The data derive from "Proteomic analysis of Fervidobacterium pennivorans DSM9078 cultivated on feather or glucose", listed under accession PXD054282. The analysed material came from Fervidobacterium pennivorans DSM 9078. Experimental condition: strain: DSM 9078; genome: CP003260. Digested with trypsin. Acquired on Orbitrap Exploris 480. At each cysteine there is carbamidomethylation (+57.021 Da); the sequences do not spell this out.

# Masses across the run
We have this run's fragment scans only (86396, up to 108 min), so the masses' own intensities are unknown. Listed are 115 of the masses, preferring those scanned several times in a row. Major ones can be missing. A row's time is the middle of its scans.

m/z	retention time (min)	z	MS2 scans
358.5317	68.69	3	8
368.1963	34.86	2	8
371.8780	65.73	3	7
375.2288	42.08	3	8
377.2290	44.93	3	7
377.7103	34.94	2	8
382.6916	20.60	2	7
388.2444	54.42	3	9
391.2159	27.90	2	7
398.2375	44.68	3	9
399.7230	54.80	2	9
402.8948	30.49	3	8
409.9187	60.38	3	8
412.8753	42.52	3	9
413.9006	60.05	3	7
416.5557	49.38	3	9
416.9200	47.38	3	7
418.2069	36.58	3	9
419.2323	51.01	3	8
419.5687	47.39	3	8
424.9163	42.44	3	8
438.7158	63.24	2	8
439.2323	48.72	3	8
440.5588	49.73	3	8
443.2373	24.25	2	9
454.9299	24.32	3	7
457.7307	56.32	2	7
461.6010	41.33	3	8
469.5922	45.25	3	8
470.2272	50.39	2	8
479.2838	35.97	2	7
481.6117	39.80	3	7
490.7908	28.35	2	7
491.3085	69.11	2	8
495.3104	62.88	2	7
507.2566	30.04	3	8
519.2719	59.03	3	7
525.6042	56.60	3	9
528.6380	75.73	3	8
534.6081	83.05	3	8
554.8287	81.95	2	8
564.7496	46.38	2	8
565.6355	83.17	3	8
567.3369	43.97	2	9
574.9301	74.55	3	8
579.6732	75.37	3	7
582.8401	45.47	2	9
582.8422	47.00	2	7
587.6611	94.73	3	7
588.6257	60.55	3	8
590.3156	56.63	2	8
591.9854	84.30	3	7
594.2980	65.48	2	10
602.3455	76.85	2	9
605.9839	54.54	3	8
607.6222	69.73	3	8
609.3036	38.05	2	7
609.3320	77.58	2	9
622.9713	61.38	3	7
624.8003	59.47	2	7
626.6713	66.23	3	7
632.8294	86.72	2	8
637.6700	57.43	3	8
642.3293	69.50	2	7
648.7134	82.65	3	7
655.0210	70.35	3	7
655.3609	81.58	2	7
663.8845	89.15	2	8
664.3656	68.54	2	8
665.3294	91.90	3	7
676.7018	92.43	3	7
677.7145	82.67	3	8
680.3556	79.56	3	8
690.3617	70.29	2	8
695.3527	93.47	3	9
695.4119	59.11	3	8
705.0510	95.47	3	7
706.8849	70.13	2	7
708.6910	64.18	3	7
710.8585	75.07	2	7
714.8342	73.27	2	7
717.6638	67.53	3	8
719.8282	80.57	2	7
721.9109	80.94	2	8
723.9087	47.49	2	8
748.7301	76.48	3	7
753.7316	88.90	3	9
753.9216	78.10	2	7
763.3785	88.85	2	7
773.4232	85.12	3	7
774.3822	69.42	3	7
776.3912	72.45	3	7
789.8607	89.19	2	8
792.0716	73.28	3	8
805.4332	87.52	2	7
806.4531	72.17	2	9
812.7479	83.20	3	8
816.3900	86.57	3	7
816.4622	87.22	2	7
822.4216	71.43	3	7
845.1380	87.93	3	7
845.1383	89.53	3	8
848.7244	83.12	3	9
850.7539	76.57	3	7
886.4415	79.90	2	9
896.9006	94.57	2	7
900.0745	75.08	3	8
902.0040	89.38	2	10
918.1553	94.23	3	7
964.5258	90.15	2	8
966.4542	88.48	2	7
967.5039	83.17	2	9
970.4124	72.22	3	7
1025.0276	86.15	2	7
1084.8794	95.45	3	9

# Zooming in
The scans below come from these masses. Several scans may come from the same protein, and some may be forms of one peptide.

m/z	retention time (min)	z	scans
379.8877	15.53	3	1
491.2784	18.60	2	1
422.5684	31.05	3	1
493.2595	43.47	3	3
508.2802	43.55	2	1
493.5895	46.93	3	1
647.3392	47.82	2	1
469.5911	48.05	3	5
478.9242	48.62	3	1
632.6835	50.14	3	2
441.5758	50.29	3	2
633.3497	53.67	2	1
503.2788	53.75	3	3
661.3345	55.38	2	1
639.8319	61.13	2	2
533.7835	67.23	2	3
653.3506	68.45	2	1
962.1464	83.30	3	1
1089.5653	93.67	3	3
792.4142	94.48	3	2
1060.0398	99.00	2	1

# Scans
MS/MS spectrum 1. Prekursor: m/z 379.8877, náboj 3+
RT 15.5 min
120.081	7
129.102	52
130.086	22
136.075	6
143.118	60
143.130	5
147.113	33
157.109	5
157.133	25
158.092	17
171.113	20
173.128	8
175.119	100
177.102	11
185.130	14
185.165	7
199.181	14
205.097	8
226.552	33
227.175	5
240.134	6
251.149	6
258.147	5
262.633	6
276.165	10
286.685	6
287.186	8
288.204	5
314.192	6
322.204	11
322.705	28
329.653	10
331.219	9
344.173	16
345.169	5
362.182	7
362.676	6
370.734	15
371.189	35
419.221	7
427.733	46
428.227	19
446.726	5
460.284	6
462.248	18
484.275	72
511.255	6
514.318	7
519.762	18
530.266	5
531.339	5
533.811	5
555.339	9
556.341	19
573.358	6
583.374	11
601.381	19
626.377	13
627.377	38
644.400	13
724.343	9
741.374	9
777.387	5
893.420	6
Peak identities: 175.119 -> y1 | 331.219 -> y2 | 741.374 -> y6 | 371.189 -> y6++ | 427.733 -> y7++ | 484.275 -> y8++ | 533.811 -> y9++ | 171.113 -> b2 | 157.109 -> y1-H2O | 158.092 -> y1-NH3 | 314.192 -> y2-NH3 | 530.266 -> y4-NH3 | 724.343 -> y6-NH3 | 362.182 -> y6-H2O++ | 362.676 -> y6-NH3++ | 419.221 -> y7-NH3++ | 143.118 -> a2 | 199.181 -> internal II-CO | 227.175 -> internal II
Rank 1: AVIIGHSERR
Probability: 99%

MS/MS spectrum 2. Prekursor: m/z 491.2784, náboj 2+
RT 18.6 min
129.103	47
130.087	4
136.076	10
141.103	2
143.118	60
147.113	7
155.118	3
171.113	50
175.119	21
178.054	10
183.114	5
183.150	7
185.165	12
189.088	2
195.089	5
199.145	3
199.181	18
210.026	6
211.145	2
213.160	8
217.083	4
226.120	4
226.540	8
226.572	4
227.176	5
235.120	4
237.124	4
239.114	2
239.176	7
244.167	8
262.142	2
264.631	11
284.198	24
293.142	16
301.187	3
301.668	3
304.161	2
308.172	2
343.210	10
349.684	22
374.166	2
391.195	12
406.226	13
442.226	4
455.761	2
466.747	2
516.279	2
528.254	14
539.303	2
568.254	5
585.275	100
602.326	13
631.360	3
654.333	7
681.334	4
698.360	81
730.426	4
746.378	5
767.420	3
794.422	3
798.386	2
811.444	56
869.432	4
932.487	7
Compared with scan 1, the neutral mass is about 156.10 Da lighter. Shared peaks include scan 1's b2 and y1. Shifted by that mass, divided by the ion's charge: that scan's y6 to 585.275 (y5 here), y6++ to 293.142 (y5++ here), y7++ to 349.684 (y6++ here), y8++ to 406.226 (y7++ here), y9++ to 455.761 (y8++ here).
Peak identities: 175.119 -> y1 | 304.161 -> y2 | 391.195 -> y3 | 528.254 -> y4 | 264.631 -> y4++ | 585.275 -> y5 | 293.142 -> y5++ | 698.360 -> y6 | 349.684 -> y6++ | 811.444 -> y7 | 406.226 -> y7++ | 455.761 -> y8++ | 171.113 -> b2 | 284.198 -> b3 | 374.166 -> y3-NH3 | 568.254 -> y5-NH3 | 681.334 -> y6-NH3 | 794.422 -> y7-NH3 | 143.118 -> a2 | 185.165 -> internal VI-CO | 189.088 -> internal SE-CO | 195.089 -> internal GH | 199.181 -> internal II-CO | 213.160 -> internal VI | 217.083 -> internal SE | 227.176 -> internal II | 308.172 -> internal IGH
Rank 1: AVIIGHSER
Probability: 99%

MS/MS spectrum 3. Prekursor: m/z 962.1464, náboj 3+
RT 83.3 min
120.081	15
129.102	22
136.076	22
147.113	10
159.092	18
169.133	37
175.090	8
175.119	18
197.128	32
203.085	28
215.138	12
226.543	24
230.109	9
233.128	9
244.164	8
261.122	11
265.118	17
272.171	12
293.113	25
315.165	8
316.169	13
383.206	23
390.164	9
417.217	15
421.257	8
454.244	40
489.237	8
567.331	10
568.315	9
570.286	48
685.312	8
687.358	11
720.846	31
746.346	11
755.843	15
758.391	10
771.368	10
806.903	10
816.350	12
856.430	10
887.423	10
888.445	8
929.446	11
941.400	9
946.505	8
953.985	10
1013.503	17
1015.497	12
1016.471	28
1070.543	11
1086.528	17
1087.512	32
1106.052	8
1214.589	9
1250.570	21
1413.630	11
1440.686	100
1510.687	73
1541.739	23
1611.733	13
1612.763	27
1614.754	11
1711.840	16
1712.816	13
Peak identities: 175.119 -> y1 | 421.257 -> y3 | 687.358 -> y5 | 758.391 -> y6 | 887.423 -> y7 | 1015.497 -> y8 | 1086.528 -> y9 | 1214.589 -> y10 | 1440.686 -> y12 | 720.846 -> y12++ | 1541.739 -> y13 | 771.368 -> y13++ | 1612.763 -> y14 | 806.903 -> y14++ | 1711.840 -> y15 | 856.430 -> y15++ | 1013.503 -> y19++ | 293.113 -> b2 | 390.164 -> b3 | 489.237 -> b4 | 746.346 -> b6 | 265.118 -> a2 | 169.133 -> internal PV-CO | 197.128 -> internal PV | 315.165 -> internal GTGV | 383.206 -> internal PVW | 454.244 -> internal PVWA | 567.331 -> internal PVWAI | 120.081 -> immonium F | 136.076 -> immonium Y | 159.092 -> immonium W
Rank 1: YEPVWAIGTGVVATPEQAQEAHEFVR
Probability: 99%

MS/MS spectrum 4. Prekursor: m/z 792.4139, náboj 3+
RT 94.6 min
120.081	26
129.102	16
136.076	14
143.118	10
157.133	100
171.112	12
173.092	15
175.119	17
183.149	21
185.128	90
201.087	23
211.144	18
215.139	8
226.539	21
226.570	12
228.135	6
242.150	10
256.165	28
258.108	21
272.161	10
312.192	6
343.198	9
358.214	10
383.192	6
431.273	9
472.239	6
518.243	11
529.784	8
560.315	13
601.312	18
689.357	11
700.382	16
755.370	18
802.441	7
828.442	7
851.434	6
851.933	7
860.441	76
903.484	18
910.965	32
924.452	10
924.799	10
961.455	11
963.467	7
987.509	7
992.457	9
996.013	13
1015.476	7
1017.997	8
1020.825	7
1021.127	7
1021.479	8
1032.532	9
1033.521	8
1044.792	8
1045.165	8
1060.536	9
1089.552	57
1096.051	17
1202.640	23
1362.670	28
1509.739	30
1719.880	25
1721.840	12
Peak identities: 431.273 -> y3 | 560.315 -> y4 | 689.357 -> y5 | 802.441 -> y6 | 903.484 -> y7 | 1032.532 -> y8 | 1089.552 -> y9 | 1202.640 -> y10 | 1362.670 -> y11 | 1509.739 -> y12 | 755.370 -> y12++ | 1719.880 -> y14 | 860.441 -> y14++ | 910.965 -> y15++ | 996.013 -> y17++ | 1060.536 -> y18++ | 1096.051 -> y19++ | 185.128 -> b2 | 256.165 -> b3 | 129.102 -> y1-H2O | 851.434 -> y14-H2O++ | 851.933 -> y14-NH3++ | 987.509 -> y17-NH3++ | 157.133 -> a2 | 143.118 -> internal GL-CO | 171.112 -> internal GL | 173.092 -> internal AE-CO | 183.149 -> internal PI-CO | 201.087 -> internal AE | 211.144 -> internal PI | 215.139 -> internal LT | 258.108 -> internal AEG | 272.161 -> internal GLT | 312.192 -> internal LTP | 358.214 -> internal PIF | 518.243 -> internal PIFC | 120.081 -> immonium F
Rank 1: ALAEGLTPIFCIGETLEERQK
Probability: 99%

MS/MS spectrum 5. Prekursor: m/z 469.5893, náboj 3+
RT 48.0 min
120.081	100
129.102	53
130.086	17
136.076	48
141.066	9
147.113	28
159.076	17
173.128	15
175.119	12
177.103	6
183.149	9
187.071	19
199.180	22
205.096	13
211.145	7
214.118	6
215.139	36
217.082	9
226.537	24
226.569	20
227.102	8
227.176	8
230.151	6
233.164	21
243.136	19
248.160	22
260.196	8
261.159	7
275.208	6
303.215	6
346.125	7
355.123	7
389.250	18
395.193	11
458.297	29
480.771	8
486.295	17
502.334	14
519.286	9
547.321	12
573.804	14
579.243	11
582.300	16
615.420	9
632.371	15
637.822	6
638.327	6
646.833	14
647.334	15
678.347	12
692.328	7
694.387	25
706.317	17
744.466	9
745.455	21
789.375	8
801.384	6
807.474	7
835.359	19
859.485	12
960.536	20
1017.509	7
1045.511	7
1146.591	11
Peak identities: 147.113 -> y1 | 275.208 -> y2 | 389.250 -> y3 | 502.334 -> y4 | 615.420 -> y5 | 744.466 -> y6 | 859.485 -> y7 | 960.536 -> y8 | 480.771 -> y8++ | 1146.591 -> y10 | 573.804 -> y10++ | 647.334 -> y11++ | 261.159 -> b2 | 129.102 -> y1-H2O | 130.086 -> y1-NH3 | 638.327 -> y11-H2O++ | 233.164 -> a2 | 346.125 -> internal ETD | 120.081 -> immonium F
Rank 1: IFGETDELINKK
Probability: 99%

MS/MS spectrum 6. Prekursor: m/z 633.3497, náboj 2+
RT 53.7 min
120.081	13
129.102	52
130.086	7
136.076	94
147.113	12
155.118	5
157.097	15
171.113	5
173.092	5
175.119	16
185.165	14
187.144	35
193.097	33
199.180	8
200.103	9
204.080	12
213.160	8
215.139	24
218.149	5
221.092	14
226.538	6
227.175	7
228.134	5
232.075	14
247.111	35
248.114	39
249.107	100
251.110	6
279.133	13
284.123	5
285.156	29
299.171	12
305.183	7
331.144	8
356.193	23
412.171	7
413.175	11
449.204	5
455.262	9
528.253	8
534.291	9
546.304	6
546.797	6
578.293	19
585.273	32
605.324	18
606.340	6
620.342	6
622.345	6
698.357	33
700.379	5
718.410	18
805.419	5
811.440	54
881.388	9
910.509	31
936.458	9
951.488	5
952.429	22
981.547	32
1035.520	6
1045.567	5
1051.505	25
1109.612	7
Against scan 2, the neutral mass is about 284.14 Da heavier. Recurring here: that scan's y1, y4, y5, y6 and y7. Moved by the same mass: that scan's b2 to 455.262 (b5 here).
Peak identities: 175.119 -> y1 | 528.253 -> y4 | 585.273 -> y5 | 698.357 -> y6 | 811.440 -> y7 | 910.509 -> y8 | 981.547 -> y9 | 1109.612 -> y10 | 157.097 -> b2 | 285.156 -> b3 | 356.193 -> b4 | 455.262 -> b5 | 546.797 -> y10-NH3++ | 129.102 -> a2 | 299.171 -> internal VQA
Rank 1: GVQAVIIGHSER
Probability: 99%

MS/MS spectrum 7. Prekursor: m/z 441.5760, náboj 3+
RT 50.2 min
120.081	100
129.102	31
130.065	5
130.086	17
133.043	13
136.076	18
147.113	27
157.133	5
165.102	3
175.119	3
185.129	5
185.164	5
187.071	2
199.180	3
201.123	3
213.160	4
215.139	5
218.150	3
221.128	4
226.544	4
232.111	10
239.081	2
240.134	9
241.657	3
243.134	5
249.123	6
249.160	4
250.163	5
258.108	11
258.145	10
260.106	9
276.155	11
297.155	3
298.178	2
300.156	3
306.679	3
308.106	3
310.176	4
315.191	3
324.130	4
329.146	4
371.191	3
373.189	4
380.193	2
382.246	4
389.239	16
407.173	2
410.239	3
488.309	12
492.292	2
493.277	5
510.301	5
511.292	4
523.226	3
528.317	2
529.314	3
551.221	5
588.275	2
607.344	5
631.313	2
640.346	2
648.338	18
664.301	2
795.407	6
Peak identities: 147.113 -> y1 | 276.155 -> y2 | 389.239 -> y3 | 488.309 -> y4 | 648.338 -> y5 | 795.407 -> y6 | 528.317 -> b5 | 129.102 -> y1-H2O | 130.086 -> y1-NH3 | 258.145 -> y2-H2O | 631.313 -> y5-NH3 | 240.134 -> b2-NH3 | 120.081 -> b2-H2O++ | 297.155 -> b3-NH3 | 410.239 -> b4-NH3 | 510.301 -> b5-H2O | 511.292 -> b5-NH3 | 185.164 -> internal VL-CO | 213.160 -> internal VL | 215.139 -> internal LT | 221.128 -> internal TF-CO | 232.111 -> internal CV-CO | 243.134 -> internal LE | 249.123 -> internal TF | 260.106 -> internal CV | 308.106 -> internal FC | 373.189 -> internal CVL | 407.173 -> internal FCV | 133.043 -> immonium C(cam)
Rank 1: QKGLTFCVLEK
Probability: 99%

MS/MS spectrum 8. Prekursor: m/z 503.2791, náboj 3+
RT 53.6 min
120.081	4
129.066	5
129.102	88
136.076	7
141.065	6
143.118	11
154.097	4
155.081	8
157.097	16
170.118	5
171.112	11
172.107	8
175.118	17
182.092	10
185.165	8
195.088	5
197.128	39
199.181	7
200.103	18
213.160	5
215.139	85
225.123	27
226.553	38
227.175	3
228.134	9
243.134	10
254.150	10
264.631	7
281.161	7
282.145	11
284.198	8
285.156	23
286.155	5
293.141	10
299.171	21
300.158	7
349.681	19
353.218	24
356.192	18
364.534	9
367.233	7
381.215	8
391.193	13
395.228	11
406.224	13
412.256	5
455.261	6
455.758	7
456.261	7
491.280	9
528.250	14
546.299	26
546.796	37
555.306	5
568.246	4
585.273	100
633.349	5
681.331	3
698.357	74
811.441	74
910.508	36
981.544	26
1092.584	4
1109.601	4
Compared with scan 6, the neutral mass is about 242.13 Da heavier. Recurring here: scan 6's y1, y4, y5, y6, y7, y8, y9 and y10.
Peak identities: 175.118 -> y1 | 391.193 -> y3 | 528.250 -> y4 | 264.631 -> y4++ | 585.273 -> y5 | 293.141 -> y5++ | 698.357 -> y6 | 349.681 -> y6++ | 811.441 -> y7 | 406.224 -> y7++ | 910.508 -> y8 | 455.758 -> y8++ | 981.544 -> y9 | 491.280 -> y9++ | 1109.601 -> y10 | 555.306 -> y10++ | 633.349 -> y12++ | 243.134 -> b2 | 300.158 -> b3 | 568.246 -> y5-NH3 | 681.331 -> y6-NH3 | 1092.584 -> y10-NH3 | 546.299 -> y10-H2O++ | 546.796 -> y10-NH3++ | 225.123 -> b2-H2O | 282.145 -> b3-H2O | 381.215 -> b4-H2O | 215.139 -> a2 | 129.102 -> internal GV-CO | 143.118 -> internal LG-CO | 157.097 -> internal GV | 171.112 -> internal LG | 172.107 -> internal QA-CO | 185.165 -> internal VI-CO | 195.088 -> internal GH | 199.181 -> internal II-CO | 200.103 -> internal QA | 213.160 -> internal VI | 227.175 -> internal II | 228.134 -> internal VQ | 284.198 -> internal AVI | 285.156 -> internal GVQ | 299.171 -> internal VQA | 356.192 -> internal GVQA | 412.256 -> internal QAVI | 456.261 -> y8++ iso1
Rank 1: ELGVQAVIIGHSER
Probability: 99%

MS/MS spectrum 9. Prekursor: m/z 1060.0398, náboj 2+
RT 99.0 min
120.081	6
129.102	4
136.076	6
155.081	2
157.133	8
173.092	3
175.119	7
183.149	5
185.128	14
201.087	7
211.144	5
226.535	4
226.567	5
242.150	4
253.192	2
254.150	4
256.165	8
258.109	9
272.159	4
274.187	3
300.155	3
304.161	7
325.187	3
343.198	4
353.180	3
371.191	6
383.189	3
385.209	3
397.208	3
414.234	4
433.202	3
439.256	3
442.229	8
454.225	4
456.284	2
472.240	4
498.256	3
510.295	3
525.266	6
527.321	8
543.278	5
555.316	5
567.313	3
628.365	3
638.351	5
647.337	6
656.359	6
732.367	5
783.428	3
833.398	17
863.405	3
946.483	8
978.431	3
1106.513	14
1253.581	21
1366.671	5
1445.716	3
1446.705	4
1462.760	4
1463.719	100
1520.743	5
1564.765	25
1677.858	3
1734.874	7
Compared with scan 4, the neutral mass is about 256.15 Da lighter. The peaks in common include that scan's b2 and b3. Moved by the same mass: scan 4's y3 to 175.119 (y1 here), y4 to 304.161 (y2 here), y5 to 433.202 (y3 here), y7 to 647.337 (y5 here), y9 to 833.398 (y7 here).
Peak identities: 175.119 -> y1 | 304.161 -> y2 | 433.202 -> y3 | 647.337 -> y5 | 833.398 -> y7 | 946.483 -> y8 | 1106.513 -> y9 | 1253.581 -> y10 | 1366.671 -> y11 | 1463.719 -> y12 | 732.367 -> y12++ | 1564.765 -> y13 | 1677.858 -> y14 | 1734.874 -> y15 | 185.128 -> b2 | 256.165 -> b3 | 385.209 -> b4 | 442.229 -> b5 | 555.316 -> b6 | 656.359 -> b7 | 1445.716 -> y12-H2O | 638.351 -> b7-H2O | 157.133 -> a2 | 414.234 -> a5 | 527.321 -> a6 | 628.365 -> a7 | 173.092 -> internal AE-CO | 183.149 -> internal PI-CO | 201.087 -> internal AE | 211.144 -> internal PI | 254.150 -> internal GLT-H2O | 258.109 -> internal AEG | 272.159 -> internal GLT | 300.155 -> internal EGL | 371.191 -> internal LAEG | 120.081 -> immonium F
Rank 1: ALAEGLTPIFCIGETLEER
Probability: 99%

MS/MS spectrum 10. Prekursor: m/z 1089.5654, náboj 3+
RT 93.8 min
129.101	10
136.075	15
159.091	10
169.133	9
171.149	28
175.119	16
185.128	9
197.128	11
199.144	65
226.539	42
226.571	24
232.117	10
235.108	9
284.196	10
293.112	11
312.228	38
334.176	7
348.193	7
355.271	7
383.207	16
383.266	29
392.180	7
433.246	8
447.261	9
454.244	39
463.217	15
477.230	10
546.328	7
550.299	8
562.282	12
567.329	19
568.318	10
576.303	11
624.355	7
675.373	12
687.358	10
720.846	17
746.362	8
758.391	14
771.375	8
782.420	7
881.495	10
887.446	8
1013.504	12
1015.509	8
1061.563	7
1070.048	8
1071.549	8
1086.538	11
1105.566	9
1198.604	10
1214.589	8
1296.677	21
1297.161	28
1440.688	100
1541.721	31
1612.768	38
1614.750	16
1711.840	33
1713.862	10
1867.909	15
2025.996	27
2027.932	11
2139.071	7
Against scan 3, this peptide measures about 382.26 Da heavier. Shared peaks include that scan's y10, y12, y12++, y13, y13++, y14, y15 and y19++. Moved by the same mass: that scan's b2 to 675.373 (b6 here).
Peak identities: 175.119 -> y1 | 550.299 -> y4 | 687.358 -> y5 | 758.391 -> y6 | 887.446 -> y7 | 1015.509 -> y8 | 1086.538 -> y9 | 1214.589 -> y10 | 1440.688 -> y12 | 720.846 -> y12++ | 1541.721 -> y13 | 771.375 -> y13++ | 1612.768 -> y14 | 1711.840 -> y15 | 1867.909 -> y17 | 2025.996 -> y19 | 1013.504 -> y19++ | 2139.071 -> y20 | 1070.048 -> y20++ | 1105.566 -> y21++ | 1198.604 -> y22++ | 1296.677 -> y24++ | 199.144 -> b2 | 312.228 -> b3 | 383.266 -> b4 | 546.328 -> b5 | 675.373 -> b6 | 171.149 -> a2 | 355.271 -> a4 | 169.133 -> internal PV-CO | 185.128 -> internal IA | 197.128 -> internal PV | 235.108 -> internal AY | 284.196 -> internal VIA | 293.112 -> internal YE | 348.193 -> internal IAY | 383.207 -> internal PVW | 447.261 -> internal VIAY | 454.244 -> internal PVWA | 567.329 -> internal PVWAI | 624.355 -> internal PVWAIG | 136.075 -> immonium Y | 159.091 -> immonium W
Rank 1: VVIAYEPVWAIGTGVVATPEQAQEAHEFVR
Probability: 99%

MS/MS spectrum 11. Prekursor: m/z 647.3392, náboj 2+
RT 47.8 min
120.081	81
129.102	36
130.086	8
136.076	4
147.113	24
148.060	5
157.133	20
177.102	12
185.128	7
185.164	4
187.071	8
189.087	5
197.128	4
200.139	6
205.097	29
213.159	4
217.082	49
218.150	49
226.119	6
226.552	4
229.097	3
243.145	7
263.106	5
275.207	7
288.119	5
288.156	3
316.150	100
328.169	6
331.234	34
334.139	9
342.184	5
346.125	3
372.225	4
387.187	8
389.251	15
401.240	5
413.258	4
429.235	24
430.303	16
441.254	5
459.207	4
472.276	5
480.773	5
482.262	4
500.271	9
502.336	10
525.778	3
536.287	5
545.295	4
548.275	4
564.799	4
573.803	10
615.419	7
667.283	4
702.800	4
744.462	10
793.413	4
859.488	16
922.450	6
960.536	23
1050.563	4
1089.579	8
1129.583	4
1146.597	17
Relative to scan 5, this peptide measures about 113.08 Da lighter. Recurring here: scan 5's y4, y5, y6, y7, y8, y8++, y10 and y10++.
Peak identities: 147.113 -> y1 | 275.207 -> y2 | 389.251 -> y3 | 502.336 -> y4 | 615.419 -> y5 | 744.462 -> y6 | 859.488 -> y7 | 960.536 -> y8 | 480.773 -> y8++ | 1089.579 -> y9 | 545.295 -> y9++ | 1146.597 -> y10 | 573.803 -> y10++ | 205.097 -> b2 | 334.139 -> b3 | 129.102 -> y1-H2O | 130.086 -> y1-NH3 | 372.225 -> y3-NH3 | 536.287 -> y9-H2O++ | 1129.583 -> y10-NH3 | 564.799 -> y10-H2O++ | 177.102 -> a2 | 288.119 -> internal GET | 346.125 -> internal ETD | 459.207 -> internal TDEL | 120.081 -> immonium F
Rank 1: FGETDELINKK
Probability: 99%

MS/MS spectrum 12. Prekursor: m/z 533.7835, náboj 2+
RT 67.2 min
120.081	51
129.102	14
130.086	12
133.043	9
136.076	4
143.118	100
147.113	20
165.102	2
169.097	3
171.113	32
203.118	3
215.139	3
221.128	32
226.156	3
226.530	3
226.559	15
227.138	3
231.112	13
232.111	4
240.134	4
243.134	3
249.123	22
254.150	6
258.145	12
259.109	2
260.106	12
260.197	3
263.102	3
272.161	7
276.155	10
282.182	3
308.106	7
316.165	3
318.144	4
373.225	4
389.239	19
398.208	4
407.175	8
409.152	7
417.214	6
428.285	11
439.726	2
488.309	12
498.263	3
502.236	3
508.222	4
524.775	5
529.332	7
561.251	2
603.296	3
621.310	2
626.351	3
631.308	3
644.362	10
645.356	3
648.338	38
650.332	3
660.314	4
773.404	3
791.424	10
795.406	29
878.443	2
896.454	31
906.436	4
Against scan 7, the neutral mass is about 256.15 Da lighter. Recurring here: that scan's y1, y2, y3, y4, y5 and y6. Moved by the same mass: that scan's b5 to 272.161 (b3 here).
Peak identities: 147.113 -> y1 | 276.155 -> y2 | 389.239 -> y3 | 488.309 -> y4 | 648.338 -> y5 | 795.406 -> y6 | 398.208 -> y6++ | 896.454 -> y7 | 171.113 -> b2 | 272.161 -> b3 | 129.102 -> y1-H2O | 130.086 -> y1-NH3 | 258.145 -> y2-H2O | 631.308 -> y5-NH3 | 878.443 -> y7-H2O | 439.726 -> y7-H2O++ | 254.150 -> b3-H2O | 561.251 -> b5-H2O | 660.314 -> b6-H2O | 773.404 -> b7-H2O | 143.118 -> a2 | 524.775 -> parent-H2O++ | 215.139 -> internal LT | 221.128 -> internal TF-CO | 231.112 -> internal TF-H2O | 232.111 -> internal CV-CO | 243.134 -> internal LE | 249.123 -> internal TF | 260.106 -> internal CV | 308.106 -> internal FC | 407.175 -> internal FCV | 409.152 -> internal TFC | 502.236 -> internal CVLE | 508.222 -> internal TFCV | 120.081 -> immonium F | 133.043 -> immonium C(cam)
Rank 1: GLTFCVLEK
Probability: 99%

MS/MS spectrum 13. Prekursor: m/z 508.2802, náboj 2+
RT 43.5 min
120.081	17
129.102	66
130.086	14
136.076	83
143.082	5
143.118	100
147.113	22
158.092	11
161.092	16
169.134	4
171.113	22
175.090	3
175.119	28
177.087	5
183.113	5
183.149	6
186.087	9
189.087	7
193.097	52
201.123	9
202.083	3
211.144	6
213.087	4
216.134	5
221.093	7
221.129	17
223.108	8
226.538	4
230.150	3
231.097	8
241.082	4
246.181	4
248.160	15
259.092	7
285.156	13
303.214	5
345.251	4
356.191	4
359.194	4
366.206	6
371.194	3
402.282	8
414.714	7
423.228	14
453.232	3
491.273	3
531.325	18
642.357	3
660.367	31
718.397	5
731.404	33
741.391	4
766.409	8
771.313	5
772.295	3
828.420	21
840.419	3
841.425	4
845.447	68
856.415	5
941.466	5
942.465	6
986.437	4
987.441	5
Peak identities: 175.119 -> y1 | 303.214 -> y2 | 402.282 -> y3 | 531.325 -> y4 | 660.367 -> y5 | 731.404 -> y6 | 366.206 -> y6++ | 845.447 -> y7 | 423.228 -> y7++ | 171.113 -> b2 | 285.156 -> b3 | 356.191 -> b4 | 158.092 -> y1-NH3 | 642.357 -> y5-H2O | 828.420 -> y7-NH3 | 414.714 -> y7-NH3++ | 143.118 -> a2 | 186.087 -> internal NA | 231.097 -> internal EE-CO | 241.082 -> internal EE-H2O | 259.092 -> internal EE
Rank 1: GINAEEVKR
Probability: 99%

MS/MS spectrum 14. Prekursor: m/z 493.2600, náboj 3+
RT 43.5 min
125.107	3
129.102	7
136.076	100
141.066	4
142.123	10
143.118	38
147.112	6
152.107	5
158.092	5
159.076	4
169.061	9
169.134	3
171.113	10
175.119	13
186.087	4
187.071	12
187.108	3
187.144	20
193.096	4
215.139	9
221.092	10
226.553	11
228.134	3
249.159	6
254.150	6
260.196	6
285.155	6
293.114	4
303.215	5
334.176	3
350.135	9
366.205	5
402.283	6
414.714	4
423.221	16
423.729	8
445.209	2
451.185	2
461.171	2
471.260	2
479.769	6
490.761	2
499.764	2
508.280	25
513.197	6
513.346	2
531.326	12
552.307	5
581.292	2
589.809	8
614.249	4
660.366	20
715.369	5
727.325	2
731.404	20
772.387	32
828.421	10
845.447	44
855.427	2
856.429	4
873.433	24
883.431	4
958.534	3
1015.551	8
Against scan 13, the neutral mass is about 462.21 Da heavier. The peaks in common include that scan's y1, y2, y3, y4, y5, y6, y6++ and y7.
Peak identities: 175.119 -> y1 | 303.215 -> y2 | 402.283 -> y3 | 531.326 -> y4 | 660.366 -> y5 | 731.404 -> y6 | 366.205 -> y6++ | 845.447 -> y7 | 958.534 -> y8 | 479.769 -> y8++ | 1015.551 -> y9 | 508.280 -> y9++ | 589.809 -> y10++ | 187.071 -> b2 | 158.092 -> y1-NH3 | 828.421 -> y7-NH3 | 414.714 -> y7-NH3++ | 471.260 -> y8-NH3++ | 499.764 -> y9-NH3++ | 581.292 -> y10-NH3++ | 169.061 -> b2-H2O | 445.209 -> b4-H2O | 159.076 -> a2 | 143.118 -> internal GL-CO | 171.113 -> internal GL | 186.087 -> internal NA | 193.096 -> internal YG-CO | 221.092 -> internal YG | 228.134 -> internal IN | 285.155 -> internal GIN | 334.176 -> internal GLY | 136.076 -> immonium Y
Rank 1: EGLYGINAEEVKR
Probability: 99%
Likely co-fragmented peptide: LTGYEYIK [z=2] - 147.112 -> y1 | 215.139 -> b2 | 260.196 -> y2 | 715.369 -> y5 | 727.325 -> b6 | 772.387 -> y6 | 873.433 -> y7

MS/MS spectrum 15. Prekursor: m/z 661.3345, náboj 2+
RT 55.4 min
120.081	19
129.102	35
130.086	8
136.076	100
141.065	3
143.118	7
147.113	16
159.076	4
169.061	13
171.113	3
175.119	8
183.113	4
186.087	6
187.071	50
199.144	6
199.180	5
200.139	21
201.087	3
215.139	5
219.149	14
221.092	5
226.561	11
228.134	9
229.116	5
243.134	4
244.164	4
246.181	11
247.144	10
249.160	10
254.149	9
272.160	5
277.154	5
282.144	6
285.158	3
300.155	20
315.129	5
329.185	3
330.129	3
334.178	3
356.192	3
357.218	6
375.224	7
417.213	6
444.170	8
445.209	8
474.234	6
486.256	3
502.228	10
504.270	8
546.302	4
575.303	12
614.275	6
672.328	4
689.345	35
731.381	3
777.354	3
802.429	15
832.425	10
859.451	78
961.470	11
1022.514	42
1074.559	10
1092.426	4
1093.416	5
Relative to scan 14, the neutral mass is about 156.10 Da lighter. The peaks in common include scan 14's b2. Shifted by that mass: that scan's y2 to 147.113 (y1 here), y3 to 246.181 (y2 here), y4 to 375.224 (y3 here), y5 to 504.270 (y4 here), y6 to 575.303 (y5 here).
Peak identities: 147.113 -> y1 | 246.181 -> y2 | 375.224 -> y3 | 504.270 -> y4 | 575.303 -> y5 | 689.345 -> y6 | 802.429 -> y7 | 859.451 -> y8 | 1022.514 -> y9 | 187.071 -> b2 | 300.155 -> b3 | 129.102 -> y1-H2O | 130.086 -> y1-NH3 | 486.256 -> y4-H2O | 169.061 -> b2-H2O | 282.144 -> b3-H2O | 445.209 -> b4-H2O | 502.228 -> b5-H2O | 159.076 -> a2 | 272.160 -> a3 | 143.118 -> internal GL-CO | 171.113 -> internal GL | 186.087 -> internal NA | 200.139 -> internal IN-CO | 201.087 -> internal AE | 221.092 -> internal YG | 228.134 -> internal IN | 249.160 -> internal LY-CO | 277.154 -> internal LY | 285.158 -> internal GIN | 315.129 -> internal NAE | 330.129 -> internal AEE | 334.178 -> internal GLY | 356.192 -> internal GINA | 444.170 -> internal NAEE | 136.076 -> immonium Y
Rank 1: EGLYGINAEEVK
Probability: 99%

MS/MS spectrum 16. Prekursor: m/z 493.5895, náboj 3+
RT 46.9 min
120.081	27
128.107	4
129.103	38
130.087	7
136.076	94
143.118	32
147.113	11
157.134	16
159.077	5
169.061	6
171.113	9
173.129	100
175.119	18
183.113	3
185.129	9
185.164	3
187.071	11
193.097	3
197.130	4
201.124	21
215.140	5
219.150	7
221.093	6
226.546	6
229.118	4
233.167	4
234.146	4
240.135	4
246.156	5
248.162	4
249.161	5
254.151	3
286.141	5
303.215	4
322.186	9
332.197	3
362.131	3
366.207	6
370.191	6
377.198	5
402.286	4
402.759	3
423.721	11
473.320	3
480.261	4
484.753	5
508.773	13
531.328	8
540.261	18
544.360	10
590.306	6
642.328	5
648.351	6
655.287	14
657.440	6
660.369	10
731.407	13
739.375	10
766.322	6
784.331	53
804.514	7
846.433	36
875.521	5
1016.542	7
Peak identities: 175.119 -> y1 | 303.215 -> y2 | 402.286 -> y3 | 531.328 -> y4 | 660.369 -> y5 | 731.407 -> y6 | 366.207 -> y6++ | 846.433 -> y7 | 423.721 -> y7++ | 480.261 -> y8++ | 1016.542 -> y9 | 508.773 -> y9++ | 590.306 -> y10++ | 187.071 -> b2 | 169.061 -> b2-H2O | 159.077 -> a2 | 286.141 -> internal GID | 136.076 -> immonium Y
Rank 1: EGLYGIDAEEVKR
Probability: 99%

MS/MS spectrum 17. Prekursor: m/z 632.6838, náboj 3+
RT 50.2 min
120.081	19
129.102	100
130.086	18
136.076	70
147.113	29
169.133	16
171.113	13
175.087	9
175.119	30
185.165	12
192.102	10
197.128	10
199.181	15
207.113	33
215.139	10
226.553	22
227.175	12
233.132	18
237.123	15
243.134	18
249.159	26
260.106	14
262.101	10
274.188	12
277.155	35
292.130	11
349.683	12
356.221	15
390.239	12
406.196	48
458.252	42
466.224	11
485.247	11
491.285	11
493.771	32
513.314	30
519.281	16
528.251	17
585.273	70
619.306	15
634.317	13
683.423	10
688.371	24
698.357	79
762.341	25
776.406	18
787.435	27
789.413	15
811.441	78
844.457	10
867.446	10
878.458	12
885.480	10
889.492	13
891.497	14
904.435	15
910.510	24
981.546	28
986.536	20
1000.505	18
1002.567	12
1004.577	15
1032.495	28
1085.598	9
Against scan 8, this peptide measures about 388.21 Da heavier. The peaks in common include scan 8's y1, y4, y5, y6, y6++, y7, y8 and y9. Shifted by that mass: that scan's b3 to 688.371 (b6 here).
Peak identities: 175.119 -> y1 | 528.251 -> y4 | 585.273 -> y5 | 698.357 -> y6 | 349.683 -> y6++ | 811.441 -> y7 | 910.510 -> y8 | 981.546 -> y9 | 688.371 -> b6 | 787.435 -> b7 | 458.252 -> b8++ | 986.536 -> b9 | 493.771 -> b9++ | 1085.598 -> b10 | 197.128 -> b2-CH4SO | 233.132 -> a2
Rank 1: M[Oxidation]LKELGVQAVIIGHSER
Probability: 99%

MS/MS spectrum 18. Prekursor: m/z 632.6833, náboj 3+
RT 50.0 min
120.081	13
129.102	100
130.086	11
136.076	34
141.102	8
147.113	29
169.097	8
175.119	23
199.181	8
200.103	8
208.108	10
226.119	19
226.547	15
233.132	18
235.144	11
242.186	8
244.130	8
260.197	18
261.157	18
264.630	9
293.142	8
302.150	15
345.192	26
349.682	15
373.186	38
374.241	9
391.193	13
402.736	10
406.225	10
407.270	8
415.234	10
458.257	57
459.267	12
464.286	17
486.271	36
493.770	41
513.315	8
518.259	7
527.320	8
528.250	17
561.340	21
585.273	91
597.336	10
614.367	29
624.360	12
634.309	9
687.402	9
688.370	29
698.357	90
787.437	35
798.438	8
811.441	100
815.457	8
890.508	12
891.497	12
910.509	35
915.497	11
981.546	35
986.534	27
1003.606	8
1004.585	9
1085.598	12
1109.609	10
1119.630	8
Same precursor as scan 17 and at about the same time. Shared peaks include scan 17's y1, y4, y5, y6, y6++, y7, y8 and y9.
Peak identities: 175.119 -> y1 | 391.193 -> y3 | 528.250 -> y4 | 264.630 -> y4++ | 585.273 -> y5 | 293.142 -> y5++ | 698.357 -> y6 | 349.682 -> y6++ | 811.441 -> y7 | 406.225 -> y7++ | 910.509 -> y8 | 981.546 -> y9 | 1109.609 -> y10 | 518.259 -> b4 | 688.370 -> b6 | 787.437 -> b7 | 915.497 -> b8 | 986.534 -> b9 | 493.770 -> b9++ | 1085.598 -> b10 | 373.186 -> y3-H2O | 233.132 -> a2 | 200.103 -> internal QA | 242.186 -> internal LK
Rank 1: M[Oxidation]LKELGVQAVIIGHSER
Probability: 99%

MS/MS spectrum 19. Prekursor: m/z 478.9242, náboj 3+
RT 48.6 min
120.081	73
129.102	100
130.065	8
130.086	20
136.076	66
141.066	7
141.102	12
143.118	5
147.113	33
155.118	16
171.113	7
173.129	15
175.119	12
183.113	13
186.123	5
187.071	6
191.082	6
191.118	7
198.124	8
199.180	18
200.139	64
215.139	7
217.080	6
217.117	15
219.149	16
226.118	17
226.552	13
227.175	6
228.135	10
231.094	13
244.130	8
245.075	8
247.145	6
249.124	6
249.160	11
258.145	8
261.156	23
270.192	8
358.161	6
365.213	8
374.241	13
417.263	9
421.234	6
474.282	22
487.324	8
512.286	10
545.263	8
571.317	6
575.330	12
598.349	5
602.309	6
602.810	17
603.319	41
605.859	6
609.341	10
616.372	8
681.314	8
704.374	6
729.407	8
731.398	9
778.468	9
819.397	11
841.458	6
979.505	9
Peak identities: 147.113 -> y1 | 261.156 -> y2 | 374.241 -> y3 | 487.324 -> y4 | 616.372 -> y5 | 731.398 -> y6 | 270.192 -> b2 | 417.263 -> b3 | 474.282 -> b4 | 603.319 -> b5 | 704.374 -> b6 | 819.397 -> b7 | 129.102 -> y1-H2O | 130.086 -> y1-NH3 | 244.130 -> y2-NH3 | 598.349 -> y5-H2O | 575.330 -> a5 | 358.161 -> internal DEL | 120.081 -> immonium F
Rank 1: RIFGETDELINK
Probability: 99%

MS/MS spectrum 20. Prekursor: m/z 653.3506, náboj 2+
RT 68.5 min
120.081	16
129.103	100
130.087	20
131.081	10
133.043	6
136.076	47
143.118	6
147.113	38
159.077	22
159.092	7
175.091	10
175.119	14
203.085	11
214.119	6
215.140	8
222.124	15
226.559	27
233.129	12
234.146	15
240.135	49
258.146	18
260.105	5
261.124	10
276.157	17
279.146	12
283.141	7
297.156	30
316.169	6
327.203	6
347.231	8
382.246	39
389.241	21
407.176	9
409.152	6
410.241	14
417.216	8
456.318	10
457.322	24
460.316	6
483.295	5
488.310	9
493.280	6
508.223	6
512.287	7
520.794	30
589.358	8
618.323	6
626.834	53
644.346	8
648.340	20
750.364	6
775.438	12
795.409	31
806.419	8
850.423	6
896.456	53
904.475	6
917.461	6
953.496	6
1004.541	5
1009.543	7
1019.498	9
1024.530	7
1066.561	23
Against scan 7, this peptide measures about 17.02 Da lighter. Recurring here: scan 7's y1, y2, y3, y4, y5 and y6.
Peak identities: 147.113 -> y1 | 276.157 -> y2 | 389.241 -> y3 | 488.310 -> y4 | 648.340 -> y5 | 795.409 -> y6 | 896.456 -> y7 | 1009.543 -> y8 | 1066.561 -> y9 | 240.135 -> b2 | 297.156 -> b3 | 410.241 -> b4 | 917.461 -> b8 | 129.103 -> y1-H2O | 130.087 -> y1-NH3 | 258.146 -> y2-H2O | 222.124 -> b2-H2O | 279.146 -> b3-H2O | 493.280 -> b5-H2O | 382.246 -> a4 | 644.346 -> parent-H2O++ | 407.176 -> internal FCV | 409.152 -> internal TFC | 508.223 -> internal TFCV | 120.081 -> immonium F | 133.043 -> immonium C(cam)
Rank 1: [Gln->pyro-Glu]-QKGLTFCVLEK
Probability: 90%
Likely co-fragmented peptide: TGEDEWELLSK [z=2] - 159.077 -> b2 | 234.146 -> y2 | 347.231 -> y3 | 460.316 -> y4 | 589.358 -> y5 | 775.438 -> y6 | 904.475 -> y7

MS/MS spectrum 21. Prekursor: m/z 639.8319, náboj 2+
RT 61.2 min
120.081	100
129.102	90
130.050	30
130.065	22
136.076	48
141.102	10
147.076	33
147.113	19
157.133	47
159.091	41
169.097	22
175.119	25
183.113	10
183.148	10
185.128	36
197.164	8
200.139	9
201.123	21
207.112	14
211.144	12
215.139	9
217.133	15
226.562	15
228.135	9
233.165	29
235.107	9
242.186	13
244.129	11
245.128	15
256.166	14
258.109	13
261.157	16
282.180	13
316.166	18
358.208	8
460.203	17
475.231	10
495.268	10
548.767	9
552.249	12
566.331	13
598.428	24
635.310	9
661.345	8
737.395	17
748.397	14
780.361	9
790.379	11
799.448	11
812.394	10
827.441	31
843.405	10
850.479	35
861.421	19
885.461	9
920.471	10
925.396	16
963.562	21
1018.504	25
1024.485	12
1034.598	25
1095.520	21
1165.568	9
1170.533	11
Peak identities: 147.113 -> y1 | 1165.568 -> y10 | 261.157 -> b2 | 1018.504 -> b9 | 129.102 -> y1-H2O | 244.129 -> y2-NH3 | 233.165 -> a2 | 120.081 -> immonium F
Rank 1: IFGETDELINK
Probability: 90%

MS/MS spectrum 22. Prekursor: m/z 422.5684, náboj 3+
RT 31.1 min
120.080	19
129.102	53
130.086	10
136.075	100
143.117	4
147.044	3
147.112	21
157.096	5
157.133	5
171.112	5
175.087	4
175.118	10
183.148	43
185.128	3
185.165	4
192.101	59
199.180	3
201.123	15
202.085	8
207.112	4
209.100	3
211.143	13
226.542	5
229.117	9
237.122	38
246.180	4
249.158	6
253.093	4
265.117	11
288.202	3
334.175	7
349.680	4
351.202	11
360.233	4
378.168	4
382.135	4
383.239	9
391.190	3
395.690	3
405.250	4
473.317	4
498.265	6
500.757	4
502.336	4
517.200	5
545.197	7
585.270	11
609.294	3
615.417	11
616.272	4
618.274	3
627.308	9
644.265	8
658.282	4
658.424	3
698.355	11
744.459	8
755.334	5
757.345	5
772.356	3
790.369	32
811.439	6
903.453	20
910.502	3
The same neutral mass as scan 6, at another charge, but 23 min earlier. The peaks in common include that scan's b2, y1, y5, y6, y7 and y8.
Peak identities: 175.118 -> y1 | 391.190 -> y3 | 585.270 -> y5 | 698.355 -> y6 | 349.680 -> y6++ | 811.439 -> y7 | 910.502 -> y8 | 157.096 -> b2 | 129.102 -> a2
Rank 1: GVQAVIIGHSER
Probability: 60%

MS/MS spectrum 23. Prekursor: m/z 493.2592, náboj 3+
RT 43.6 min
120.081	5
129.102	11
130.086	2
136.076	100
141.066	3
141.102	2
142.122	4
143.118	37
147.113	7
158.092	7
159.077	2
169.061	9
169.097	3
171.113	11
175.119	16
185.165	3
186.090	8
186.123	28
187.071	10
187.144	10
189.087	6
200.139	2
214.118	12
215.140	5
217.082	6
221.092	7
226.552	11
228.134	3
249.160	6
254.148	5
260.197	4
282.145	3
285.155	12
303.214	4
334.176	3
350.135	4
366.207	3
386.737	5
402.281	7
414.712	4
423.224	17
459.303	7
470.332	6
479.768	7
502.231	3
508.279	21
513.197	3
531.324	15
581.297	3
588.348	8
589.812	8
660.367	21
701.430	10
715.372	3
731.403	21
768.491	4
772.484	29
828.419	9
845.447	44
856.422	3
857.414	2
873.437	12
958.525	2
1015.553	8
The same precursor as scan 14 and at about the same time. Shared peaks include scan 14's y6, y6++, y7, y8, y8++, y9, y9++ and y10++.
Peak identities: 175.119 -> y1 | 303.214 -> y2 | 402.281 -> y3 | 531.324 -> y4 | 660.367 -> y5 | 731.403 -> y6 | 366.207 -> y6++ | 845.447 -> y7 | 423.224 -> y7++ | 958.525 -> y8 | 479.768 -> y8++ | 1015.553 -> y9 | 508.279 -> y9++ | 589.812 -> y10++ | 187.071 -> b2 | 158.092 -> y1-NH3 | 828.419 -> y7-NH3 | 414.712 -> y7-NH3++ | 581.297 -> y10-NH3++ | 169.061 -> b2-H2O | 282.145 -> b3-H2O | 502.231 -> b5-H2O | 159.077 -> a2 | 143.118 -> internal GL-CO | 171.113 -> internal GL | 200.139 -> internal IN-CO | 221.092 -> internal YG | 228.134 -> internal IN | 285.155 -> internal GIN | 334.176 -> internal GLY | 136.076 -> immonium Y
Rank 1: EGLYGINAEEVKR
Probability: 99%

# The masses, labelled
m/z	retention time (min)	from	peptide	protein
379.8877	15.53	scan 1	AVIIGHSERR	tpiA
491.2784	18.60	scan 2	AVIIGHSER	tpiA
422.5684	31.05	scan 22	GVQAVIIGHSER (uncertain)	tpiA, if the peptide is right
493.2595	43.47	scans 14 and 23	EGLYGINAEEVKR	tpiA
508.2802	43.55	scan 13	GINAEEVKR	tpiA
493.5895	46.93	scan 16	EGLYGIDAEEVKR	tpiA (or a close relative)
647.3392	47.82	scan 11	FGETDELINKK	tpiA
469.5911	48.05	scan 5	IFGETDELINKK	tpiA
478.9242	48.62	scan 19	RIFGETDELINK	tpiA
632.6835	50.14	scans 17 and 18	M[Oxidation]LKELGVQAVIIGHSER	tpiA
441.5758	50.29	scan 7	QKGLTFCVLEK	tpiA
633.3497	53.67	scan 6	GVQAVIIGHSER	tpiA
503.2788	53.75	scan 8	ELGVQAVIIGHSER	tpiA
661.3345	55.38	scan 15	EGLYGINAEEVK	tpiA
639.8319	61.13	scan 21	IFGETDELINK	tpiA
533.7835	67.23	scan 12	GLTFCVLEK	tpiA
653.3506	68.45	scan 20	[Gln->pyro-Glu]-QKGLTFCVLEK	tpiA
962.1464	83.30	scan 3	YEPVWAIGTGVVATPEQAQEAHEFVR	tpiA
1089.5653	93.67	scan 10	VVIAYEPVWAIGTGVVATPEQAQEAHEFVR	tpiA
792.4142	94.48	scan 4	ALAEGLTPIFCIGETLEERQK	tpiA
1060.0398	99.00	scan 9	ALAEGLTPIFCIGETLEER	tpiA

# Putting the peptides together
- Scans 1, 2, 3, 4, 5, 6, 7, 8, 9, 10, 11, 12, 13, 14, 15, 16, 17, 18, 19, 20, 21 and 23: 19 peptides of Triosephosphate isomerase (tpiA, H9UA75). These scans cover residues 71-101, 105-134 and 138-180 of its 243 residues. 1 of the peptides could also come from a close relative. Scan 22 may belong here too.